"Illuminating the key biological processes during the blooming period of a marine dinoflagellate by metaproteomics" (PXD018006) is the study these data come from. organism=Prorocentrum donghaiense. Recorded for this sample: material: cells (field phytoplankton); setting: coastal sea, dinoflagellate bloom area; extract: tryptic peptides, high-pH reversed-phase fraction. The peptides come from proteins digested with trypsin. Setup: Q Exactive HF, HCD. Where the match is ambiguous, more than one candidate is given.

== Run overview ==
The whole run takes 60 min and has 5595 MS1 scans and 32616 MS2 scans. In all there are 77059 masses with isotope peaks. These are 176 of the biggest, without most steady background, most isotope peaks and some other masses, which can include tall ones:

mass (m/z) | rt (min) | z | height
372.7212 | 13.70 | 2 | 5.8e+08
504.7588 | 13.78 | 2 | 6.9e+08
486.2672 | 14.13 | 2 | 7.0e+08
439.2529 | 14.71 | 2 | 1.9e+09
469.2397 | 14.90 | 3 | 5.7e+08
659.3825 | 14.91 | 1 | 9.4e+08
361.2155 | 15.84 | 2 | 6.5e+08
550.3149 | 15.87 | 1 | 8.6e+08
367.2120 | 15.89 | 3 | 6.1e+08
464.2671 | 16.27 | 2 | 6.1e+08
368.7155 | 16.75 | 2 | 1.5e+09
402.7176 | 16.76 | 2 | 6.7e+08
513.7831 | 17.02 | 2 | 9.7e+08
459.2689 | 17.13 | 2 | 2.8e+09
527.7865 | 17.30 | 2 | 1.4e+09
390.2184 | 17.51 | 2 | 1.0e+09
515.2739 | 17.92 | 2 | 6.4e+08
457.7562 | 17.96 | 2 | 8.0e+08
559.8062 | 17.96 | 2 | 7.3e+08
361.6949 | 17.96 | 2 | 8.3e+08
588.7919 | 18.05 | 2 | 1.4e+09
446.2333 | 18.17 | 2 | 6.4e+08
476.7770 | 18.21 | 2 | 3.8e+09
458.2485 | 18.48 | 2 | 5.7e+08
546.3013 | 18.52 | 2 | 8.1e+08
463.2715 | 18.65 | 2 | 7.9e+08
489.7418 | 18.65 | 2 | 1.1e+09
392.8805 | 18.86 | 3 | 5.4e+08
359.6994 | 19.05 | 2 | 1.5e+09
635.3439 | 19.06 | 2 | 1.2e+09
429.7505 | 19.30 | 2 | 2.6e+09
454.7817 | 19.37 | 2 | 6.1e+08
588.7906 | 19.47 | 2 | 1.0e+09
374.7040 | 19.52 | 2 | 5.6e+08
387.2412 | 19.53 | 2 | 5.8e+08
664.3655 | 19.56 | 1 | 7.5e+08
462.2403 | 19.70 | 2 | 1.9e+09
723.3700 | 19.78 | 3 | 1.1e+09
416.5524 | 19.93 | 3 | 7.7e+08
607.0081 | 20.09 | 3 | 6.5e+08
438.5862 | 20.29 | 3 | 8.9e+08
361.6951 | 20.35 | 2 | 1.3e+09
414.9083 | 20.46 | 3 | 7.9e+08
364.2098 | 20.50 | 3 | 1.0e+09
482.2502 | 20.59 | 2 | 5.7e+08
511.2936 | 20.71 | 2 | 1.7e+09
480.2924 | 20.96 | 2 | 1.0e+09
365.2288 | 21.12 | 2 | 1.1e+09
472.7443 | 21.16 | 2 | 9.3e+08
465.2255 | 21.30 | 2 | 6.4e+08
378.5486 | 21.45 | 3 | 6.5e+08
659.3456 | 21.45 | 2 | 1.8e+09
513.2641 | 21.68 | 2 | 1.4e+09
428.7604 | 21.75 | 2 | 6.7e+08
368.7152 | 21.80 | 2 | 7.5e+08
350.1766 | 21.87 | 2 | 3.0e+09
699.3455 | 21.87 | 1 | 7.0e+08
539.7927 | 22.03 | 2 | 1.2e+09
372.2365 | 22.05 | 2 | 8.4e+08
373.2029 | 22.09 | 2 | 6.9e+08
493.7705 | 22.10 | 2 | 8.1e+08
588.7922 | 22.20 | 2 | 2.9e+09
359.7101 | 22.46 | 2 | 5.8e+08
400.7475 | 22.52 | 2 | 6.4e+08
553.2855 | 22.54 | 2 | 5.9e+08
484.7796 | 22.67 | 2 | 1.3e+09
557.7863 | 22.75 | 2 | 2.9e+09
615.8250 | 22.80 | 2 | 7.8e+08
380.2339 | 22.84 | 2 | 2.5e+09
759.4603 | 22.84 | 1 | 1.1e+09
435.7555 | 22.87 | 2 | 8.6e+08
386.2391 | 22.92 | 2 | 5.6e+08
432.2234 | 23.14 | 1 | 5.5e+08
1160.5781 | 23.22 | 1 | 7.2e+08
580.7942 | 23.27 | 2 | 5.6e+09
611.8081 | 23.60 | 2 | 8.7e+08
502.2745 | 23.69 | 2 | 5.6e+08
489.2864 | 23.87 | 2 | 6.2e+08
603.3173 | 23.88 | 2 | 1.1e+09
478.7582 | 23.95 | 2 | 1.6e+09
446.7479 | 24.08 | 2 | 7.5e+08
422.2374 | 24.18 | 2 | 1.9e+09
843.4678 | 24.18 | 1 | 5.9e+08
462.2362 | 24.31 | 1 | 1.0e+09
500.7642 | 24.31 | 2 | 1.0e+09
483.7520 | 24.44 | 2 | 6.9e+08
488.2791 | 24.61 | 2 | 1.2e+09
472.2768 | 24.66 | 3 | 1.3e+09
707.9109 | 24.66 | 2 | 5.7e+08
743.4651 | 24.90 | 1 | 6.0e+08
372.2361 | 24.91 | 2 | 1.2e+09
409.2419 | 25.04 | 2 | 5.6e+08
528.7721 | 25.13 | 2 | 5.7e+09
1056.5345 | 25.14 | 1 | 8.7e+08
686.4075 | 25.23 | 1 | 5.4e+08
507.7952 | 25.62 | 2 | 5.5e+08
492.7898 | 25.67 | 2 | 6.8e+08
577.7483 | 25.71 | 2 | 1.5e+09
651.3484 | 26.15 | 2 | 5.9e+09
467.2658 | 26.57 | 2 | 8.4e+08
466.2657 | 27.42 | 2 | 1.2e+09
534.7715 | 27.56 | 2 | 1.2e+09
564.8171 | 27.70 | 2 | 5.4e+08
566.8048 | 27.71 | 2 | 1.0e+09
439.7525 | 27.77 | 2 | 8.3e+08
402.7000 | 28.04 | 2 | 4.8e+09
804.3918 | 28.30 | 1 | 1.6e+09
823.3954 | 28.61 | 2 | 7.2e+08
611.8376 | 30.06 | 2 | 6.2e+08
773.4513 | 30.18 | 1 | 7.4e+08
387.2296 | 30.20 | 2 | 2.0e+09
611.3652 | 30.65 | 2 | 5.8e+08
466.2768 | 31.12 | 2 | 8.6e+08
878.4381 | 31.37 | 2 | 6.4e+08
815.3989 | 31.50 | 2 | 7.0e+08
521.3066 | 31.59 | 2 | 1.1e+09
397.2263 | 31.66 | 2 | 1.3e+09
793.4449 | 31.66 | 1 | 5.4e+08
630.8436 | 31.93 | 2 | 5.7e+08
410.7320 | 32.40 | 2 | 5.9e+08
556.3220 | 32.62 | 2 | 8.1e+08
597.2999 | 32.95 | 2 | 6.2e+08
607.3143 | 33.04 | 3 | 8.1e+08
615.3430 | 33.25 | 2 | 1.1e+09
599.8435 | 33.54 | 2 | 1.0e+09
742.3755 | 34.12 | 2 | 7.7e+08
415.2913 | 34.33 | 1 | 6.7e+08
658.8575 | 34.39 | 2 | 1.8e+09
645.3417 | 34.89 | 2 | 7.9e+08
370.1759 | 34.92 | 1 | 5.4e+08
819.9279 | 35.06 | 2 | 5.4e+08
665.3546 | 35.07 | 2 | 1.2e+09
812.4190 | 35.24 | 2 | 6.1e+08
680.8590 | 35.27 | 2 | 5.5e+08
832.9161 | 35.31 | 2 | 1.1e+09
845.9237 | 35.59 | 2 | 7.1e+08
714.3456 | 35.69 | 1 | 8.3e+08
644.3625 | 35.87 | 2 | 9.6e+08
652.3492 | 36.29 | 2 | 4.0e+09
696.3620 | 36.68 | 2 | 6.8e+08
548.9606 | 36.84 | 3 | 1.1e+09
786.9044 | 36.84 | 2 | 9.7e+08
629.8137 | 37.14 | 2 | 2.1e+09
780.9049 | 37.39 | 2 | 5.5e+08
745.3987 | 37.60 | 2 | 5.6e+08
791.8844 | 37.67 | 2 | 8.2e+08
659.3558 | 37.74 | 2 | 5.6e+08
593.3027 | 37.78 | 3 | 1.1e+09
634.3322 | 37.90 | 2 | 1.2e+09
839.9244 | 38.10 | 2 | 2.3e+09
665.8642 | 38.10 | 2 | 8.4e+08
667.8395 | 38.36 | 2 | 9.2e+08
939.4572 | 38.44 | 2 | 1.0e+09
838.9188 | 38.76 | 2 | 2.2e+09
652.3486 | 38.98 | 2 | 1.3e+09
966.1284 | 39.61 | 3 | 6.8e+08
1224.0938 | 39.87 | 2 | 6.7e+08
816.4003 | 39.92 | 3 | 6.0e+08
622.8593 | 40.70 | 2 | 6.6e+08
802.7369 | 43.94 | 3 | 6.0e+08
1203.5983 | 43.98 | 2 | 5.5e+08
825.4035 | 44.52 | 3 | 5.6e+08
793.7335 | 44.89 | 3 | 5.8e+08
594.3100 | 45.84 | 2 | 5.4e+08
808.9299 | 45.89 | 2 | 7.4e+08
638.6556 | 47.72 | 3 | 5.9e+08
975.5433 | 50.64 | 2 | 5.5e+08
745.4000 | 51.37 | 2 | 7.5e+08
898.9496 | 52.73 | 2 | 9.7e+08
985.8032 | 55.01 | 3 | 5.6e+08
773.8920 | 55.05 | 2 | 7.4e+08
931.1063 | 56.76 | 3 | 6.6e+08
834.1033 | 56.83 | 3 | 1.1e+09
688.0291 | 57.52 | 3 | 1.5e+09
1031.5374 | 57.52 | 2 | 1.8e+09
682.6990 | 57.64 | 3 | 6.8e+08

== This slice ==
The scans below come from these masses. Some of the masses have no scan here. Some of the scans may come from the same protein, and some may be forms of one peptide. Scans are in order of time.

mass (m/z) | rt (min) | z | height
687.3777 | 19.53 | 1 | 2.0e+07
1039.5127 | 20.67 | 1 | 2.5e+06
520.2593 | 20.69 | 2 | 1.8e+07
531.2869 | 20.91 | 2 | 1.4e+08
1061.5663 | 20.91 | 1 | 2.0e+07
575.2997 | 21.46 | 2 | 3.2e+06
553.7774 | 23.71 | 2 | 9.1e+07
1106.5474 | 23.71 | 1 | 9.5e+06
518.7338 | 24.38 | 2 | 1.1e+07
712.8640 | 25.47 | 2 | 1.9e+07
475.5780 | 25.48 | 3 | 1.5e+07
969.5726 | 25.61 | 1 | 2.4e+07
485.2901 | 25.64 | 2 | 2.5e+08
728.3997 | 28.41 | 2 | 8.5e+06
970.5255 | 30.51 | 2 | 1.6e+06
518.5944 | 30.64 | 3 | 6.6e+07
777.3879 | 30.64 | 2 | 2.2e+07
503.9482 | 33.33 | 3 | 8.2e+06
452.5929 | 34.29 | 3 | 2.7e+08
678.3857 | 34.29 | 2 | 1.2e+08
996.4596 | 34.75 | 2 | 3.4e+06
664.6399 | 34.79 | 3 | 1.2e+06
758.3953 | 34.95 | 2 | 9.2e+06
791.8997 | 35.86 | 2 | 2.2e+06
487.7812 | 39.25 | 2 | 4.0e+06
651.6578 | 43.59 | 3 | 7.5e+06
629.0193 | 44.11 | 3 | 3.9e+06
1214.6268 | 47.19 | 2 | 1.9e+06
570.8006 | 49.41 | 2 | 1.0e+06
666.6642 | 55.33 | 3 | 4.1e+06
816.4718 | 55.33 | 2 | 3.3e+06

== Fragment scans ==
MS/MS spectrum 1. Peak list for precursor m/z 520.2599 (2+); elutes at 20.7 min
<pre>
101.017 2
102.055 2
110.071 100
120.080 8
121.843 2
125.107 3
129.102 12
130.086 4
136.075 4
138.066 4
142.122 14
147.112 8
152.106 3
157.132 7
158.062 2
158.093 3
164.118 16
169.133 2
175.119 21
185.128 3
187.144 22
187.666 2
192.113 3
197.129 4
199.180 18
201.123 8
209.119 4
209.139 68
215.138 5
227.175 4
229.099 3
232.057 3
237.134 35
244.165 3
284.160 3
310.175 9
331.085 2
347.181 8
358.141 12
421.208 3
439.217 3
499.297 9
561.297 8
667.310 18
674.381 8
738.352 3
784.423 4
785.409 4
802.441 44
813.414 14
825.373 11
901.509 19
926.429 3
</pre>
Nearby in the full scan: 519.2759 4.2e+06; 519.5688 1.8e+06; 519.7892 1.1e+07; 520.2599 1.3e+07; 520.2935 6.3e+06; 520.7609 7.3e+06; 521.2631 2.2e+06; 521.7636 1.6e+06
Interpreted peaks:
147.112	y1
310.175	y2
439.217	y3
667.310	y5
738.352	y6
825.373	y7
926.429	y8
215.138	b2
129.102	y1-18
130.086	y1-17
421.208	y3-18
197.129	b2-18
284.160	b3-18
187.144	a2
102.055	imm E
136.075	imm Y
Top candidate: LTSAPMEYK
Probability: 99%
Could also be: -

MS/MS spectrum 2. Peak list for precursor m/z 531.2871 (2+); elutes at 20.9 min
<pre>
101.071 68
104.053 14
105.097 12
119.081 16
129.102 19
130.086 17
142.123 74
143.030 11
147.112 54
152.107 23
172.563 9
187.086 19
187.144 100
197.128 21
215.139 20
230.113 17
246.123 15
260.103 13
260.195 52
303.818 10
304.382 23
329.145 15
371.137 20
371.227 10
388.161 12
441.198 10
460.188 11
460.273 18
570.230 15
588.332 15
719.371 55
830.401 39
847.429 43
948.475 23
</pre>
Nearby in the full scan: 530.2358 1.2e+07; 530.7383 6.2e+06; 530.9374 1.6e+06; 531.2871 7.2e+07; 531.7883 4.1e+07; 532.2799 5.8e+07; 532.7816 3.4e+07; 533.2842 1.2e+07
Interpreted peaks:
147.112	y1
260.195	y2
460.273	y4
588.332	y5
719.371	y6
847.429	y7
948.475	y8
215.139	b2
129.102	y1-18
130.086	y1-17
371.227	y3-18
830.401	y7-17
197.128	b2-18
187.144	a2
230.113	int. TQ
260.103	int. QM
329.145	int. QAE
388.161	int. QMQ
101.071	imm Q
104.053	imm M
Top candidate: LTQMQAEIK
Probability: 99%
Could also be: -

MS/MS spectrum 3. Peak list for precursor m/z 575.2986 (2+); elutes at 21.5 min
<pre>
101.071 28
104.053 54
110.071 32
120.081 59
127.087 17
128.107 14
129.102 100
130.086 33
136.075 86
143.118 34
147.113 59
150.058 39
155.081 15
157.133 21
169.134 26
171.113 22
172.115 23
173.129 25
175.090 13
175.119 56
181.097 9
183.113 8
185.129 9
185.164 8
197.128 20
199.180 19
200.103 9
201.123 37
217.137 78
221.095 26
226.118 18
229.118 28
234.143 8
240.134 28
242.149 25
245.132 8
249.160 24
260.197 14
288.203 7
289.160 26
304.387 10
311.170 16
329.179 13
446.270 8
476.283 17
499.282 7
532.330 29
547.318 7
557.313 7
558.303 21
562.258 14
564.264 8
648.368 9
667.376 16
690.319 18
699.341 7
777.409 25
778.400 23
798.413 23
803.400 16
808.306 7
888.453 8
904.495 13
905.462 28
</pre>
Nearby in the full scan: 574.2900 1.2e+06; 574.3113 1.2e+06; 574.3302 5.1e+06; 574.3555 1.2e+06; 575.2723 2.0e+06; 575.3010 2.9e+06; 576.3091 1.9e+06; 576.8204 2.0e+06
Interpreted peaks:
175.119	y1
288.203	y2
476.283	y4
547.318	y5
648.368	y6
777.409	y7
905.462	y8
245.132	b2
217.137	a2
101.071	imm Q
104.053	imm M
Top candidate: MLQETASTLR
Probability: 95%
Could also be: -

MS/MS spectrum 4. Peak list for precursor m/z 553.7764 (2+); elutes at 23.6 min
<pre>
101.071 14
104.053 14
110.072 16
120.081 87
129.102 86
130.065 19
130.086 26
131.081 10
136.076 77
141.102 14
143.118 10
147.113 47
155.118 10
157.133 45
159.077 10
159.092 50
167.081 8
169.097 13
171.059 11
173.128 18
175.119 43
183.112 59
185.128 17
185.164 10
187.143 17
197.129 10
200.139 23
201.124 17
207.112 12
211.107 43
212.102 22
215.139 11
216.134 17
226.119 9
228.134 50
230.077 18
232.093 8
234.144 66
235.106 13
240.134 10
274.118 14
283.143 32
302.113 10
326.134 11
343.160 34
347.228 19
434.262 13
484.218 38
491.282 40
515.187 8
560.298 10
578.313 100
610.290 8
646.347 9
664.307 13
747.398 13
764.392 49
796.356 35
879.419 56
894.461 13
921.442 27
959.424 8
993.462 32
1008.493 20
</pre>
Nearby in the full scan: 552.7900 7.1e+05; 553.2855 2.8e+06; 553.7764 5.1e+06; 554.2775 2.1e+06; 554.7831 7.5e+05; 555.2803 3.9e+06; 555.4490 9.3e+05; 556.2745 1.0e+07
Interpreted peaks:
147.113	y1
234.144	y2
347.228	y3
434.262	y4
491.282	y5
578.313	y6
764.392	y7
879.419	y8
993.462	y9
228.134	b2
343.160	b3
129.102	y1-18
130.086	y1-17
216.134	y2-18
560.298	y6-18
211.107	b2-17
326.134	b3-17
200.139	a2
173.128	int. SI-28
183.112	int. SI-18
201.124	int. SI
230.077	int. ND
232.093	int. SGS
274.118	int. WS
302.113	int. DW
159.092	imm W
Top candidate: LNDWSGSISK
Probability: 99%
Could also be: -

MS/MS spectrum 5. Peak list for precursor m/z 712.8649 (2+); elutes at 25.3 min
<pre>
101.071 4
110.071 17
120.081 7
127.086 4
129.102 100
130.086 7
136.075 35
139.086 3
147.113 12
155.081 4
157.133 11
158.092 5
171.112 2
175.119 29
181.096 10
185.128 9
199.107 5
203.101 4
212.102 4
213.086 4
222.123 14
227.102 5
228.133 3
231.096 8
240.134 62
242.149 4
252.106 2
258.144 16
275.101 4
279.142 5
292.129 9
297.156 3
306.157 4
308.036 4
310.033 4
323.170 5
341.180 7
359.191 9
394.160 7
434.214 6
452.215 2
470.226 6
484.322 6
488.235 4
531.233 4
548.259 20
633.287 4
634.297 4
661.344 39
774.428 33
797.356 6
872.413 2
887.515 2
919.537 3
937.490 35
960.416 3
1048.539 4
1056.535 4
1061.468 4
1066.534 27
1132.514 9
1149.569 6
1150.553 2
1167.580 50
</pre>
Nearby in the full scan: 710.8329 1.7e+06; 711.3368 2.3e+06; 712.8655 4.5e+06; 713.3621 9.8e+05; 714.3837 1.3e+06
Interpreted peaks:
175.119	y1
306.157	y2
434.214	y3
548.259	y4
661.344	y5
774.428	y6
937.490	y7
1066.534	y8
1167.580	y9
258.144	b2
359.191	b3
488.235	b4
158.092	y1-17
531.233	y4-17
1149.569	y9-18
1150.553	y9-17
240.134	b2-18
341.180	b3-18
470.226	b4-18
633.287	b5-18
203.101	int. TE-28
213.086	int. TE-18
228.133	int. LN
231.096	int. TE
394.160	int. TEY
101.071	imm Q
136.075	imm Y
Top candidate: EKTEYILNQMR
Probability: 99%
Could also be: -

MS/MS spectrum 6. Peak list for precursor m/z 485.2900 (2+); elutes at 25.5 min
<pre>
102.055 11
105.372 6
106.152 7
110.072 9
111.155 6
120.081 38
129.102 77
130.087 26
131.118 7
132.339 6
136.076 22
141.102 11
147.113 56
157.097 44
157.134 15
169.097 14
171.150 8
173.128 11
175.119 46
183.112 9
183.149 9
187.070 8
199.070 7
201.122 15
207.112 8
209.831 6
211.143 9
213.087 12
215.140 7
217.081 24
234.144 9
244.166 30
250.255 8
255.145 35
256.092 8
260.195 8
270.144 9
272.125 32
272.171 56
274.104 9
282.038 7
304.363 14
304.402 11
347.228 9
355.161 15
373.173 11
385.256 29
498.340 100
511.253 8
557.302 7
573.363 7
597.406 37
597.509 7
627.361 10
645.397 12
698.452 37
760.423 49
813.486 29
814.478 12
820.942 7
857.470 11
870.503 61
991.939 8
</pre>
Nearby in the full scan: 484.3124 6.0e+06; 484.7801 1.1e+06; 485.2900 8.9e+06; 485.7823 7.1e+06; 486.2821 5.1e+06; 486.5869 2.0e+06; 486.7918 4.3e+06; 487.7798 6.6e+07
Interpreted peaks:
175.119	y1
272.171	y2
385.256	y3
498.340	y4
597.406	y5
698.452	y6
813.486	y7
870.503	y8
157.097	b2
272.125	b3
373.173	b4
255.145	y2-17
355.161	b4-18
129.102	a2
173.128	int. TV-28
183.112	int. TV-18
183.149	int. IP-28
199.070	int. DT-18
201.122	int. TV
211.143	int. IP
217.081	int. DT
256.092	int. GDT-18
274.104	int. GDT
Top candidate: VGDTVIIPR
Probability: 99%
Could also be: -

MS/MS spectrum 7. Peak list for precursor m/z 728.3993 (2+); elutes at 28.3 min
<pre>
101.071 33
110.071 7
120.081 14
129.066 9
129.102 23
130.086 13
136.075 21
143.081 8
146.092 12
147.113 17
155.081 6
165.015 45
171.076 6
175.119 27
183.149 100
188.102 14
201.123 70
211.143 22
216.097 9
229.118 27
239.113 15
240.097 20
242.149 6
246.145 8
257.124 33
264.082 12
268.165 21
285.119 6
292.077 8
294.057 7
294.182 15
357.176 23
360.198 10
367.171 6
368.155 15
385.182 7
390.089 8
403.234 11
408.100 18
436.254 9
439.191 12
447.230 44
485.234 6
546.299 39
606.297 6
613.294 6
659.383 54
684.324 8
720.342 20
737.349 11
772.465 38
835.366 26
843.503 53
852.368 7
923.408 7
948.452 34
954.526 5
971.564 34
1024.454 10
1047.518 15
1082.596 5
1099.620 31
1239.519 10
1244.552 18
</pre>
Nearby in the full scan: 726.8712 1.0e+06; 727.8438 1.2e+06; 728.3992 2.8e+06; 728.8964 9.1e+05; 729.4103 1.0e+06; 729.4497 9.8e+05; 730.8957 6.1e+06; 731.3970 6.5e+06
Interpreted peaks:
175.119	y1
360.198	y3
447.230	y4
546.299	y5
659.383	y6
772.465	y7
843.503	y8
971.564	y9
1099.620	y10
229.118	b2
357.176	b3
485.234	b4
613.294	b5
684.324	b6
954.526	y9-17
1082.596	y10-17
201.123	a2
385.182	int. QQQ
101.071	imm Q
Top candidate: DIQQQAIIVSGQR
Probability: 99%
Could also be: -

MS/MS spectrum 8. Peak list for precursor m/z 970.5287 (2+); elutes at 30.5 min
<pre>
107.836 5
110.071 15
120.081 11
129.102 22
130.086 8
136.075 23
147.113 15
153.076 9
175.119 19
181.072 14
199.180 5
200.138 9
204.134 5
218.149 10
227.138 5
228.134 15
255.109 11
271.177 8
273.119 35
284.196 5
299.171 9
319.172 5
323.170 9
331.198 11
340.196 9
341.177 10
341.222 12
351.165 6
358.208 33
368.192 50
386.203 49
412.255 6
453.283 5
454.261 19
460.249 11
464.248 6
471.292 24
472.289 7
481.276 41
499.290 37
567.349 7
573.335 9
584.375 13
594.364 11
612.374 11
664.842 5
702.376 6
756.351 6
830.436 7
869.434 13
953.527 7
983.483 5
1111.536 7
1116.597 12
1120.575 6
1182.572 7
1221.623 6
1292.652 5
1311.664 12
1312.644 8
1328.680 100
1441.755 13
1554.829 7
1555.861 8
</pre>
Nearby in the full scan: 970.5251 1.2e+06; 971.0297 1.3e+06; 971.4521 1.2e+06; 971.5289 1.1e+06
Interpreted peaks: none made
Top candidate: no confident match

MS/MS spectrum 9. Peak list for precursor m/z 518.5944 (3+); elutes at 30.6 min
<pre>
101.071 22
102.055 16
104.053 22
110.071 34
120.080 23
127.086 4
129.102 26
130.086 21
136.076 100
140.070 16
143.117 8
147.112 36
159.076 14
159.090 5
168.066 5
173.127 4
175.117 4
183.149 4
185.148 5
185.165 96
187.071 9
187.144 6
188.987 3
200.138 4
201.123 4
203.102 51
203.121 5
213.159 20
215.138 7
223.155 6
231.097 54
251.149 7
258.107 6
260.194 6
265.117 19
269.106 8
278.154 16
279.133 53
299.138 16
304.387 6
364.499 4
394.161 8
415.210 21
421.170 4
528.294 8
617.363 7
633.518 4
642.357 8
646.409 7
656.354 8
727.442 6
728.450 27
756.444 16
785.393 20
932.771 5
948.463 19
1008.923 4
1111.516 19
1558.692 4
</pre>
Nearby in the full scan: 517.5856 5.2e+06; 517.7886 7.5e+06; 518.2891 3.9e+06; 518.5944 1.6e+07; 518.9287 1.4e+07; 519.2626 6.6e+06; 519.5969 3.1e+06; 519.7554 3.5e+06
Interpreted peaks:
147.112	y1
278.154	y2
415.210	y3
528.294	y4
656.354	y5
785.393	y6
948.463	y7
1111.516	y8
213.159	b2
129.102	y1-18
130.086	y1-17
185.165	a2
187.144	int. IT-28
203.102	int. TE-28
215.138	int. IT
223.155	int. IH-28
231.097	int. TE
251.149	int. IH
258.107	int. EQ
269.106	int. HM
394.161	int. TEY
421.170	int. YEQ
101.071	imm Q
102.055	imm E
104.053	imm M
110.071	imm H
136.076	imm Y
Top candidate: VITEYYEQIHMK
Probability: 99%
Could also be: -

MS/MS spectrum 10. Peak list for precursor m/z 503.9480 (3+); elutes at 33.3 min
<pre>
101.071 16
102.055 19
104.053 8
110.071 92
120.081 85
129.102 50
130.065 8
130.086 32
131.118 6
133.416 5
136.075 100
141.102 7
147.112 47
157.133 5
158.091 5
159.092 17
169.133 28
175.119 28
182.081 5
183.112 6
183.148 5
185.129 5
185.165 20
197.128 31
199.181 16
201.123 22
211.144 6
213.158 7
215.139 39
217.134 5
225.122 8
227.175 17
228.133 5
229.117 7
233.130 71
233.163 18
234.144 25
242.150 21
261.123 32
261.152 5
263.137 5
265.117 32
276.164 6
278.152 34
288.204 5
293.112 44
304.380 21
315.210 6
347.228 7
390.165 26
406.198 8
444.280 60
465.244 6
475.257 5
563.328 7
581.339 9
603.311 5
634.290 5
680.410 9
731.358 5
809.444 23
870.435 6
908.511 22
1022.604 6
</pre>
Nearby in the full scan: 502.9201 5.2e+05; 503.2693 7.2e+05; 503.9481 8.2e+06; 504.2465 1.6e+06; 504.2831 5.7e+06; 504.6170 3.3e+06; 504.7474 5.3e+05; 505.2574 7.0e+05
Interpreted peaks:
147.112	y1
234.144	y2
347.228	y3
444.280	y4
581.339	y5
680.410	y6
809.444	y7
908.511	y8
197.128	b2
129.102	y1-18
130.086	y1-17
563.328	y5-18
169.133	a2
390.165	int. PYE
406.198	int. YEI
465.244	int. VEVH
731.358	int. PYEIVE
102.055	imm E
110.071	imm H
136.075	imm Y
Top candidate: VPYEIVEVHPLSK
Probability: 99%
Could also be: -

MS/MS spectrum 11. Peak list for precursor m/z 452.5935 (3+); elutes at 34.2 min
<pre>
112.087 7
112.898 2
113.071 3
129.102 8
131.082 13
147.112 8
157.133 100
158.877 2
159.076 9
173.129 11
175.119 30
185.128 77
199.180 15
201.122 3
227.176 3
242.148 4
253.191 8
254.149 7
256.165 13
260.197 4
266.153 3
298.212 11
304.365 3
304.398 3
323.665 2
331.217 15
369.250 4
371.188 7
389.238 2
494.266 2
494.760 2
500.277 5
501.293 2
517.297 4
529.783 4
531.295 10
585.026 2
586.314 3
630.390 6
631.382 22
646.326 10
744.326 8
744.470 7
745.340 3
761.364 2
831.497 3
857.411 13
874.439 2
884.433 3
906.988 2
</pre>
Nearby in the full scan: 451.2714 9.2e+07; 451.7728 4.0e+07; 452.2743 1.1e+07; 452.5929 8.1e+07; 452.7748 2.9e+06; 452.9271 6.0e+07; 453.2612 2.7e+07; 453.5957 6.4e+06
Interpreted peaks:
175.119	y1
331.217	y2
531.295	y4
266.153	y4(2+)
646.326	y5
323.665	y5(2+)
761.364	y6
874.439	y7
494.266	y8(2+)
529.783	y9(2+)
185.128	b2
298.212	b3
369.250	b4
744.326	y6-17
857.411	y7-17
157.133	a2
199.180	int. II-28
227.176	int. II
256.165	int. AIA
112.087	imm R-17
Top candidate: LAIAIIDDAERR
Probability: 99%
Could also be: -

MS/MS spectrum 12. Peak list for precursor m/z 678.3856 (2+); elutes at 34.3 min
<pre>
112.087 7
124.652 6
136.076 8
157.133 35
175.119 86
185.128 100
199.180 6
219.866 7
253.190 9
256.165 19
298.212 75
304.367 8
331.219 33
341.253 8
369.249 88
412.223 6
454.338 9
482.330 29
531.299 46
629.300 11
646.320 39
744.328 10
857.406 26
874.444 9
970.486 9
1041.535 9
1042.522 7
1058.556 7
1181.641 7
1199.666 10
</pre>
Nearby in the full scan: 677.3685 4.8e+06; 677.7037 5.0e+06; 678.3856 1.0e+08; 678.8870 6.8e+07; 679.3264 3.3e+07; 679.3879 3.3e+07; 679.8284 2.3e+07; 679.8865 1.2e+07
Same neutral mass as scan 11, at another charge and at about the same time. Shared peaks include scan 11's b2, b3, b4, y1, y2, y4, y5 and y7.
Interpreted peaks:
175.119	y1
331.219	y2
531.299	y4
646.320	y5
874.444	y7
1058.556	y9
185.128	b2
298.212	b3
369.249	b4
482.330	b5
1181.641	b11
629.300	y5-17
744.328	y6-17
857.406	y7-17
970.486	y8-17
1041.535	y9-17
157.133	a2
341.253	a4
454.338	a5
256.165	int. AIA
112.087	imm R-17
Top candidate: LAIAIIDDAERR
Probability: 99%
Could also be: -

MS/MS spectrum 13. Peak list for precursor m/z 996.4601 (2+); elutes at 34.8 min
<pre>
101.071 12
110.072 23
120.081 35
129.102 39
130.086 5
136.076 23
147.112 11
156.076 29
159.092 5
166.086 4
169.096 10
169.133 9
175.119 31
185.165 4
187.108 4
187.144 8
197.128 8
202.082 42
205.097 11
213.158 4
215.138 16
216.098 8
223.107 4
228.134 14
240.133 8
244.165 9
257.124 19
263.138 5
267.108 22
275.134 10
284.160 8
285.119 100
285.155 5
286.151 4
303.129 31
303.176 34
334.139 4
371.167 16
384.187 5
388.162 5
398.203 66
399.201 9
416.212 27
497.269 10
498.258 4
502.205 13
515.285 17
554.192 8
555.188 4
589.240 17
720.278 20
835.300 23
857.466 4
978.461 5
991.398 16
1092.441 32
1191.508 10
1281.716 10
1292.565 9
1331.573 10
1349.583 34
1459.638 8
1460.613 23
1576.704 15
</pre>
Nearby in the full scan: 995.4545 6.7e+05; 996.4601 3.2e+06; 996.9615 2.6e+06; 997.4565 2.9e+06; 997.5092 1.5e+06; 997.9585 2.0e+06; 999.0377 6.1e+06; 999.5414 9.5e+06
Interpreted peaks:
156.076	y1
257.124	y2
371.167	y3
502.205	y4
589.240	y5
720.278	y6
835.300	y7
991.398	y9
1092.441	y10
1191.508	y11
1292.565	y12
1349.583	y13
1576.704	y15
202.082	b2
303.129	b3
416.212	b4
515.285	b5
1331.573	y13-18
1459.638	y14-18
1460.613	y14-17
285.119	b3-18
398.203	b4-18
497.269	b5-18
498.258	b5-17
275.134	a3
185.165	int. IV-28
187.144	int. TI-28
197.128	int. TI-18
213.158	int. IV
215.138	int. TI
216.098	int. NT
228.134	int. VQ
285.155	int. VQG
101.071	imm Q
110.072	imm H
Top candidate: NSTIVQGTVTGVDMSMNTH
Probability: 99%
Could also be: -

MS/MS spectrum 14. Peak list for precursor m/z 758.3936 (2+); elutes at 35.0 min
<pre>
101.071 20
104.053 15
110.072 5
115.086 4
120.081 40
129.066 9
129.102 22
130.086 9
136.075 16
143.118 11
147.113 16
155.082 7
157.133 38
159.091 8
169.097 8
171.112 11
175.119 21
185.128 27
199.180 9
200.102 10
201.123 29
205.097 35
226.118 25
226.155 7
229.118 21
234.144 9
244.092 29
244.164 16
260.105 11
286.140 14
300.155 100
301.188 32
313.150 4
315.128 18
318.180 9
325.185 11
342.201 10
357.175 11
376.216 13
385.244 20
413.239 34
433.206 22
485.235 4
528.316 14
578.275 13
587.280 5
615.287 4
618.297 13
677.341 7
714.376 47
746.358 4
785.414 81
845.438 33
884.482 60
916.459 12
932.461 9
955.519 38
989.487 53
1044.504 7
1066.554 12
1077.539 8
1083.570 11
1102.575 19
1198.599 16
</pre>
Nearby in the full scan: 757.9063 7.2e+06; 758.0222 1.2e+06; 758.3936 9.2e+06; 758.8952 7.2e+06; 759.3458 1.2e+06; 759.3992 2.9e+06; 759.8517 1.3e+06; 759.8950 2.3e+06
Interpreted peaks: none made
Top candidate: unknown

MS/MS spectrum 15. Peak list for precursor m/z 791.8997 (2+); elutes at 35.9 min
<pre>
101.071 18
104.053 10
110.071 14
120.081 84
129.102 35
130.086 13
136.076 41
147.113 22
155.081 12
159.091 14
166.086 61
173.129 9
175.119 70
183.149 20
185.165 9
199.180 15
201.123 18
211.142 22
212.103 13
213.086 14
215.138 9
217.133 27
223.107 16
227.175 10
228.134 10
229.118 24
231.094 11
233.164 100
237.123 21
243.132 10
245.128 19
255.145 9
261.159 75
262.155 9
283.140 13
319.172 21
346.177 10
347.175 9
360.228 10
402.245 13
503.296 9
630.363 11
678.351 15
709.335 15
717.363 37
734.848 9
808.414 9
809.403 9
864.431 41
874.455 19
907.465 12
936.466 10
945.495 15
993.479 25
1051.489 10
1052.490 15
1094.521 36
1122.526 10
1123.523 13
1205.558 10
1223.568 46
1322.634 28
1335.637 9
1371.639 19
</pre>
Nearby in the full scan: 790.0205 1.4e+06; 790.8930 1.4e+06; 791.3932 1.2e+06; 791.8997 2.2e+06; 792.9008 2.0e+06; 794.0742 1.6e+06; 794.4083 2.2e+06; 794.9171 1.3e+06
Interpreted peaks:
175.119	y1
319.172	y3
717.363	y7
864.431	y8
993.479	y9
1094.521	y10
1223.568	y11
1322.634	y12
261.159	b2
360.228	b3
1205.558	y11-18
233.164	a2
201.123	int. VE-28
229.118	int. VE
101.071	imm Q
120.081	imm F
Top candidate: FIVETEFGQNVGSR
Probability: 99%
Could also be: -

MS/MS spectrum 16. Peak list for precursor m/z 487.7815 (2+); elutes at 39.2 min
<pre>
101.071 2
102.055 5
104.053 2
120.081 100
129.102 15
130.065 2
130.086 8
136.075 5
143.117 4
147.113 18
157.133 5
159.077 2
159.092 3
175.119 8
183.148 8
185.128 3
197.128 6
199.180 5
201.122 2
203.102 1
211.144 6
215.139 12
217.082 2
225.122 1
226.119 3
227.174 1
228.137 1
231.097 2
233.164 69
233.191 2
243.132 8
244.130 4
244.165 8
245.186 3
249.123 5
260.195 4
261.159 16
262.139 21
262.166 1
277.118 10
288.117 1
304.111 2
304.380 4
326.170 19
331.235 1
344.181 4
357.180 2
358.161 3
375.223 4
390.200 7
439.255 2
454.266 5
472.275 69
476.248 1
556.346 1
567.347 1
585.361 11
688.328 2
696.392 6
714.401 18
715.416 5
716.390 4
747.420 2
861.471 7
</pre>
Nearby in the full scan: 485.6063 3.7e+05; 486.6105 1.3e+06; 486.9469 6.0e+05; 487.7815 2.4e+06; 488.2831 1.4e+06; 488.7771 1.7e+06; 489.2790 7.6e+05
Interpreted peaks:
147.113	y1
262.139	y2
375.223	y3
472.275	y4
585.361	y5
714.401	y6
861.471	y7
261.159	b2
390.200	b3
129.102	y1-18
130.086	y1-17
244.130	y2-18
454.266	y4-18
567.347	y5-18
696.392	y6-18
233.164	a2
183.148	int. IP-28
211.144	int. IP
215.139	int. EI-28
225.122	int. EI-18
243.132	int. EI
249.123	int. FE-28
277.118	int. FE
326.170	int. PLD
439.255	int. IPLD
102.055	imm E
120.081	imm F
Top candidate: LFEIPLDK
Probability: 99%
Could also be: -

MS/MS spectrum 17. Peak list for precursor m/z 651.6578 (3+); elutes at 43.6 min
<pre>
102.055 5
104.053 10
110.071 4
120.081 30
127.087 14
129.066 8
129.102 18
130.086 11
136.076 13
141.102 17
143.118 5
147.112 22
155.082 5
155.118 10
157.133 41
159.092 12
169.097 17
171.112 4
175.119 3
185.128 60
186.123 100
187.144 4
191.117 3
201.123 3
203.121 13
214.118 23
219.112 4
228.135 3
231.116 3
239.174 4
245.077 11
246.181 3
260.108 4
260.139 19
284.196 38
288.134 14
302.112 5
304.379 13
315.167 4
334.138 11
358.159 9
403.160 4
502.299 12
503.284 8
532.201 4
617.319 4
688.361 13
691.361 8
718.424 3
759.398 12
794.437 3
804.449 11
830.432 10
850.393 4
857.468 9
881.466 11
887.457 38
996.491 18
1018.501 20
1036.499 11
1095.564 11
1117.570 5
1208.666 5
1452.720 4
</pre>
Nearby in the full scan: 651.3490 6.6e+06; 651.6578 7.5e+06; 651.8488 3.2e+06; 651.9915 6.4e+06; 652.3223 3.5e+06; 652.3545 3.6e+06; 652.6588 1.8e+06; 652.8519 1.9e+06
Interpreted peaks:
147.112	y1
246.181	y2
503.284	y4
794.437	y6
881.466	y7
996.491	y8
1095.564	y9
1452.720	y12
214.118	b2
315.167	b3
129.102	y1-18
130.086	y1-17
186.123	a2
358.159	int. DEL
403.160	int. TWD
532.201	int. TWDE
102.055	imm E
136.076	imm Y
159.092	imm W
Top candidate: NVTWDELVDSYKEQVK
Probability: 99%
Could also be: -
Further peaks fit a co-eluting peptide: AIVMGAAADGNALK, 2+, precursor 651.35. Ions: b2 185.128, b3 284.196, y5 502.299, y6 617.319, y7 688.361, y8 759.398, y9 830.432, y10 887.457, y11 1018.501, y12 1117.570

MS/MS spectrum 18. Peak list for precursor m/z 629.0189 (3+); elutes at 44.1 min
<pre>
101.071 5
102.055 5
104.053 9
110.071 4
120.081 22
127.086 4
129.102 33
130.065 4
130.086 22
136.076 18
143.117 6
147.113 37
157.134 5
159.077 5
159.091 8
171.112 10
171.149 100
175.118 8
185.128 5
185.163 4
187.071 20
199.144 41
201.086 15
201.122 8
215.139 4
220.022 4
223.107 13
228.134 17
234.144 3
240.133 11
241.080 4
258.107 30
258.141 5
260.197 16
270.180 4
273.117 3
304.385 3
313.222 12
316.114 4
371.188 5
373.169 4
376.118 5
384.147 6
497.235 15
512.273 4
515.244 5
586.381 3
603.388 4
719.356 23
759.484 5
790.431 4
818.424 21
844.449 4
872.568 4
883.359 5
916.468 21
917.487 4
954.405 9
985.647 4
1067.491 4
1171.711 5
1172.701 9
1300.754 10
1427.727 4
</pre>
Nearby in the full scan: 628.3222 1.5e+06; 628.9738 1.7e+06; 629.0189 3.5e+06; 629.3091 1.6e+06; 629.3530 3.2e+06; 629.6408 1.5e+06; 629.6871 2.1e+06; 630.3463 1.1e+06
Interpreted peaks:
147.113	y1
260.197	y2
603.388	y5
759.484	y6
872.568	y7
985.647	y8
1171.711	y10
1300.754	y11
199.144	b2
270.180	b3
129.102	y1-18
130.086	y1-17
171.149	a2
258.107	int. ADA
316.114	int. DAE
102.055	imm E
120.081	imm F
Top candidate: VVADAEEGELLRPFVLK
Probability: 99%
Could also be: -

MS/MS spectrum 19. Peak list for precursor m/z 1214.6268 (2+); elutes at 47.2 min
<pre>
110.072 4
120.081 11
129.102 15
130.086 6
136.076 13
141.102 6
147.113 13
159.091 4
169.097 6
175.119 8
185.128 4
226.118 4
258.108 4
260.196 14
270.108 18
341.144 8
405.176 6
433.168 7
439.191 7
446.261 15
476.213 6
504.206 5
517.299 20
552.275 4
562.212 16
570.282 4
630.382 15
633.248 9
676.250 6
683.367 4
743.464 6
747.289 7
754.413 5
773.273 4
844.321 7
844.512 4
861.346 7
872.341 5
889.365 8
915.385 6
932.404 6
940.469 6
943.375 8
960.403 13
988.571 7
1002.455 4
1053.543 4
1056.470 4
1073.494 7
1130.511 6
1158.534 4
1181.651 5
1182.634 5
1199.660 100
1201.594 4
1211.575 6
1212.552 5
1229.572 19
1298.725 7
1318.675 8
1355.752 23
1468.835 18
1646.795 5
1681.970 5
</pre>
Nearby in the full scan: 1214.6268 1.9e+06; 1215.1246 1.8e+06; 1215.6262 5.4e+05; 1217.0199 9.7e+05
Interpreted peaks:
147.113	y1
260.196	y2
446.261	y4
517.299	y5
630.382	y6
743.464	y7
844.512	y8
988.571	y10
1199.660	y12
1298.725	y13
1355.752	y14
1468.835	y15
169.097	b2
226.118	b3
341.144	b4
504.206	b5
633.248	b6
747.289	b7
861.346	b9
960.403	b10
1073.494	b11
1130.511	b12
1229.572	b13
129.102	y1-18
130.086	y1-17
1181.651	y12-18
1182.634	y12-17
844.321	b9-17
943.375	b10-17
1056.470	b11-17
1211.575	b13-18
1212.552	b13-17
141.102	a2
476.213	a5
932.404	a10
185.128	int. LA
258.108	int. AGE
270.108	int. PGD
433.168	int. PGDY
562.212	int. PGDYE
136.076	imm Y
Top candidate: APGDYENGGVLGVPNGSTLLAGELK
Probability: 75%
Could also be: -

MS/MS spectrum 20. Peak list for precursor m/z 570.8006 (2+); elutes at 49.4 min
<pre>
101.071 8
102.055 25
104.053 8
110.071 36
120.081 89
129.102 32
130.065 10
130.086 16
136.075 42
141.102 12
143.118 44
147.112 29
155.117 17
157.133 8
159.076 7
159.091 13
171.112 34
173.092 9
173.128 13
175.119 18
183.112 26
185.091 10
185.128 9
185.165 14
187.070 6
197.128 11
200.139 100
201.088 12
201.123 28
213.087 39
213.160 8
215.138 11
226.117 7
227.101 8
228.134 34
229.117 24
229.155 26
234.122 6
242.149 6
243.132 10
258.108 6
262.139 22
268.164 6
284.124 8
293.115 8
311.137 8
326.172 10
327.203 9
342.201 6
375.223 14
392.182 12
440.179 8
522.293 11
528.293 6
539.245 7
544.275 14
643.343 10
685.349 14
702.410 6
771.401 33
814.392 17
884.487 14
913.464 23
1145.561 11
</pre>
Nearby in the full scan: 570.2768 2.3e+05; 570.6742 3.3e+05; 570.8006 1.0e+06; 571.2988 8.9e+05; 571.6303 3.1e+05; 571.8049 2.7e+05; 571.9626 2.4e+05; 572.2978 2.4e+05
Interpreted peaks:
147.112	y1
262.139	y2
375.223	y3
522.293	y4
685.349	y5
814.392	y6
913.464	y7
228.134	b2
327.203	b3
129.102	y1-18
130.086	y1-17
200.139	a2
342.201	int. LVE
392.182	int. VEY
440.179	int. EYF
539.245	int. VEYF
102.055	imm E
120.081	imm F
136.075	imm Y
Top candidate: NLVEYFLDK
Probability: 99%
Could also be: -

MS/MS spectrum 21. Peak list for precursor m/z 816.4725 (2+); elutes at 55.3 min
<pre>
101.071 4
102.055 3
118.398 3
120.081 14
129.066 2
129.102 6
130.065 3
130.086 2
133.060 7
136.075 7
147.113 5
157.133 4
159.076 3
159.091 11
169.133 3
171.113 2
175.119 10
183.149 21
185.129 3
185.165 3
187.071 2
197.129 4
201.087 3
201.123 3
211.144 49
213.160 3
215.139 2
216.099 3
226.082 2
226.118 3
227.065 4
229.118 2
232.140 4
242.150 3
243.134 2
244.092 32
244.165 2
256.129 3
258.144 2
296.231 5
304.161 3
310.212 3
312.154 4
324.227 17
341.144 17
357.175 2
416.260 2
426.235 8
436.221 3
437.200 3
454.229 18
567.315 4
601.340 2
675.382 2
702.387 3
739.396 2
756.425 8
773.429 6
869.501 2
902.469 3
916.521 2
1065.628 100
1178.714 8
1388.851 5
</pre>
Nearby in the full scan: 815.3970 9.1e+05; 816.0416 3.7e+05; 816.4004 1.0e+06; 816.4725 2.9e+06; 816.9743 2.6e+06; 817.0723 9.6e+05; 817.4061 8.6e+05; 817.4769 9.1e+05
Interpreted peaks:
175.119	y1
304.161	y2
756.425	y6
869.501	y7
1065.628	y9
1178.714	y10
1388.851	y12
244.092	b2
341.144	b3
454.229	b4
567.315	b5
739.396	y6-17
226.082	b2-18
227.065	b2-17
436.221	b4-18
437.200	b4-17
216.099	a2
426.235	a4
169.133	int. PV-28
183.149	int. PL-28
185.165	int. VL-28
197.129	int. PV
211.144	int. PL
213.160	int. VL
215.139	int. LE-28
226.118	int. QP
243.134	int. LE
310.212	int. IPV
324.227	int. PLI
101.071	imm Q
102.055	imm E
Top candidate: DQPLIPVLPLLEER
Probability: 99%
Could also be: -

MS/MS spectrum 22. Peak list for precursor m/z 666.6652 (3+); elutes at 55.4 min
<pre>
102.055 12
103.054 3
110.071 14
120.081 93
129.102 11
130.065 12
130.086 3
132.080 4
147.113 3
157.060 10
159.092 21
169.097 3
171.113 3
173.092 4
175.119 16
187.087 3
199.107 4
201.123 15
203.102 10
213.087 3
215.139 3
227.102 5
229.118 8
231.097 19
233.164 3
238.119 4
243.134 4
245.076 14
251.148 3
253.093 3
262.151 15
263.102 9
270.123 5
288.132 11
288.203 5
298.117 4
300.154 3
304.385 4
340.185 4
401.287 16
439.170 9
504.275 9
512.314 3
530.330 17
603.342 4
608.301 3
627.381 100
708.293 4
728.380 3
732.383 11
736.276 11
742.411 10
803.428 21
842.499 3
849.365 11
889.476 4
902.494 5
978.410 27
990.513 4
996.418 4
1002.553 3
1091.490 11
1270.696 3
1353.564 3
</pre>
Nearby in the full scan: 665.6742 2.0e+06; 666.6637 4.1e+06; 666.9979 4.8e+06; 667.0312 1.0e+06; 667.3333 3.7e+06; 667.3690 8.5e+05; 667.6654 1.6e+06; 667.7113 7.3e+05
Interpreted peaks:
175.119	y1
288.203	y2
401.287	y3
530.330	y4
627.381	y5
742.411	y6
889.476	y7
1002.553	y8
996.418	b7
512.314	y4-18
298.117	b2-18
736.276	b5-18
849.365	b6-18
978.410	b7-18
1091.490	b8-18
102.055	a1
288.132	a2
199.107	int. PE-28
213.087	int. DP
215.139	int. LE-28
227.102	int. PE
243.134	int. LE
251.148	int. HL
253.093	int. DH
263.102	int. FD
340.185	int. PEL
439.170	int. WDH
110.071	imm H
120.081	imm F
159.092	imm W
Top candidate: EWWDHLELFDPELIR
Probability: 99%
Could also be: -

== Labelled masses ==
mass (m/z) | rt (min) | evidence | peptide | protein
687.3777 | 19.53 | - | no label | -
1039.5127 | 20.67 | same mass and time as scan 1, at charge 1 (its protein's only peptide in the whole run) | LTSAPMEYK | DUF4397 domain-containing protein (A0ABN9U1H0) (rests on one peptide)
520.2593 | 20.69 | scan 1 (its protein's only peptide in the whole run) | LTSAPMEYK | DUF4397 domain-containing protein (A0ABN9U1H0) (rests on one peptide)
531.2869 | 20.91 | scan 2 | LTQMQAEIK | PCI domain-containing protein (A0ABN9P8U8)
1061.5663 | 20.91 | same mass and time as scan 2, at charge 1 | LTQMQAEIK | PCI domain-containing protein (A0ABN9P8U8)
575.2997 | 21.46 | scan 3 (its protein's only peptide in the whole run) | MLQETASTLR | Kinesin-like protein (A0ABN9PAP2) (rests on one peptide)
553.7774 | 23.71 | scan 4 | LNDWSGSISK | PCI domain-containing protein (A0ABN9P8U8)
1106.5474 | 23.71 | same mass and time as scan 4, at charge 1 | LNDWSGSISK | PCI domain-containing protein (A0ABN9P8U8)
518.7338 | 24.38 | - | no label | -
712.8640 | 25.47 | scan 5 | EKTEYILNQMR | PCI domain-containing protein (A0ABN9P8U8)
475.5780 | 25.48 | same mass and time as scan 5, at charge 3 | EKTEYILNQMR | PCI domain-containing protein (A0ABN9P8U8)
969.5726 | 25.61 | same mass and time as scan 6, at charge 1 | VGDTVIIPR | Chaperonin 10 (A0ABN9QTF7)
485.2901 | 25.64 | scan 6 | VGDTVIIPR | Chaperonin 10 (A0ABN9QTF7)
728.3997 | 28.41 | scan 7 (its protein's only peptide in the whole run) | DIQQQAIIVSGQR | RNA helicase (A0ABN9WKZ6) (rests on one peptide)
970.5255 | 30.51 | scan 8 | no label | -
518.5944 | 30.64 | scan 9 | VITEYYEQIHMK | PCI domain-containing protein (A0ABN9P8U8)
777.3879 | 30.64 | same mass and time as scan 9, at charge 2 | VITEYYEQIHMK | PCI domain-containing protein (A0ABN9P8U8)
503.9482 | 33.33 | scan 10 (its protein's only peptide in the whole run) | VPYEIVEVHPLSK | GST N-terminal domain-containing protein (A0ABN9XXV4) (rests on one peptide)
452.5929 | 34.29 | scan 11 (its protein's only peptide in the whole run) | LAIAIIDDAERR | Tryptophan synthase beta chain-like PALP domain-containing protein (A0ABN9RKH6) (rests on one peptide)
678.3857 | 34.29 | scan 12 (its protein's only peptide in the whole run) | LAIAIIDDAERR | Tryptophan synthase beta chain-like PALP domain-containing protein (A0ABN9RKH6) (rests on one peptide)
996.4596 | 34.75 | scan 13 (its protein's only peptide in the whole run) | NSTIVQGTVTGVDMSMNTH | Sm domain-containing protein (A0ABN9UIC6) (rests on one peptide)
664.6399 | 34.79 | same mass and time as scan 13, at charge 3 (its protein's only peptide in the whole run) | NSTIVQGTVTGVDMSMNTH | Sm domain-containing protein (A0ABN9UIC6) (rests on one peptide)
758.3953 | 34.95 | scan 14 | no label | -
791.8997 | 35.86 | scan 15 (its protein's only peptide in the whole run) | FIVETEFGQNVGSR | cellulase (A0ABN9U350) (rests on one peptide)
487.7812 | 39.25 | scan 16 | LFEIPLDK | Exocyst complex component Sec8 (A0ABN9SUI2)
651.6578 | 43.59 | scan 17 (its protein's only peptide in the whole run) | NVTWDELVDSYKEQVK | methionine synthase (A0ABN9TKH3) (rests on one peptide)
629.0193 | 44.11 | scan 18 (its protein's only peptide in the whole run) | VVADAEEGELLRPFVLK | Uncharacterized protein (A0ABN9ULG5) (rests on one peptide)
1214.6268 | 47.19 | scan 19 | APGDYENGGVLGVPNGSTLLAGELK (uncertain) | -
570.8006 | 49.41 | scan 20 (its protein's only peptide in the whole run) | NLVEYFLDK | Uncharacterized protein (A0ABN9UNM2) (rests on one peptide)
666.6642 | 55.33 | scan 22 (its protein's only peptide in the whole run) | EWWDHLELFDPELIR | Glycosyltransferase 2-like domain-containing protein (A0ABN9VBD1) (rests on one peptide)
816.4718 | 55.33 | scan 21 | DQPLIPVLPLLEER | Exocyst complex component Sec8 (A0ABN9SUI2)

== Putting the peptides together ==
- Scans 2, 4, 5 and 9: 4 peptides of PCI domain-containing protein (PCOR1329_LOCUS824, A0ABN9P8U8, Prorocentrum cordatum). These scans cover residues 111-119, 147-157, 325-336 and 385-394 of its 423 residues.
- Scans 16 and 21: 2 peptides of Exocyst complex component Sec8 (PCOR1329_LOCUS32712, A0ABN9SUI2, Prorocentrum cordatum). These scans cover residues 250-257 and 268-281 of its 871 residues.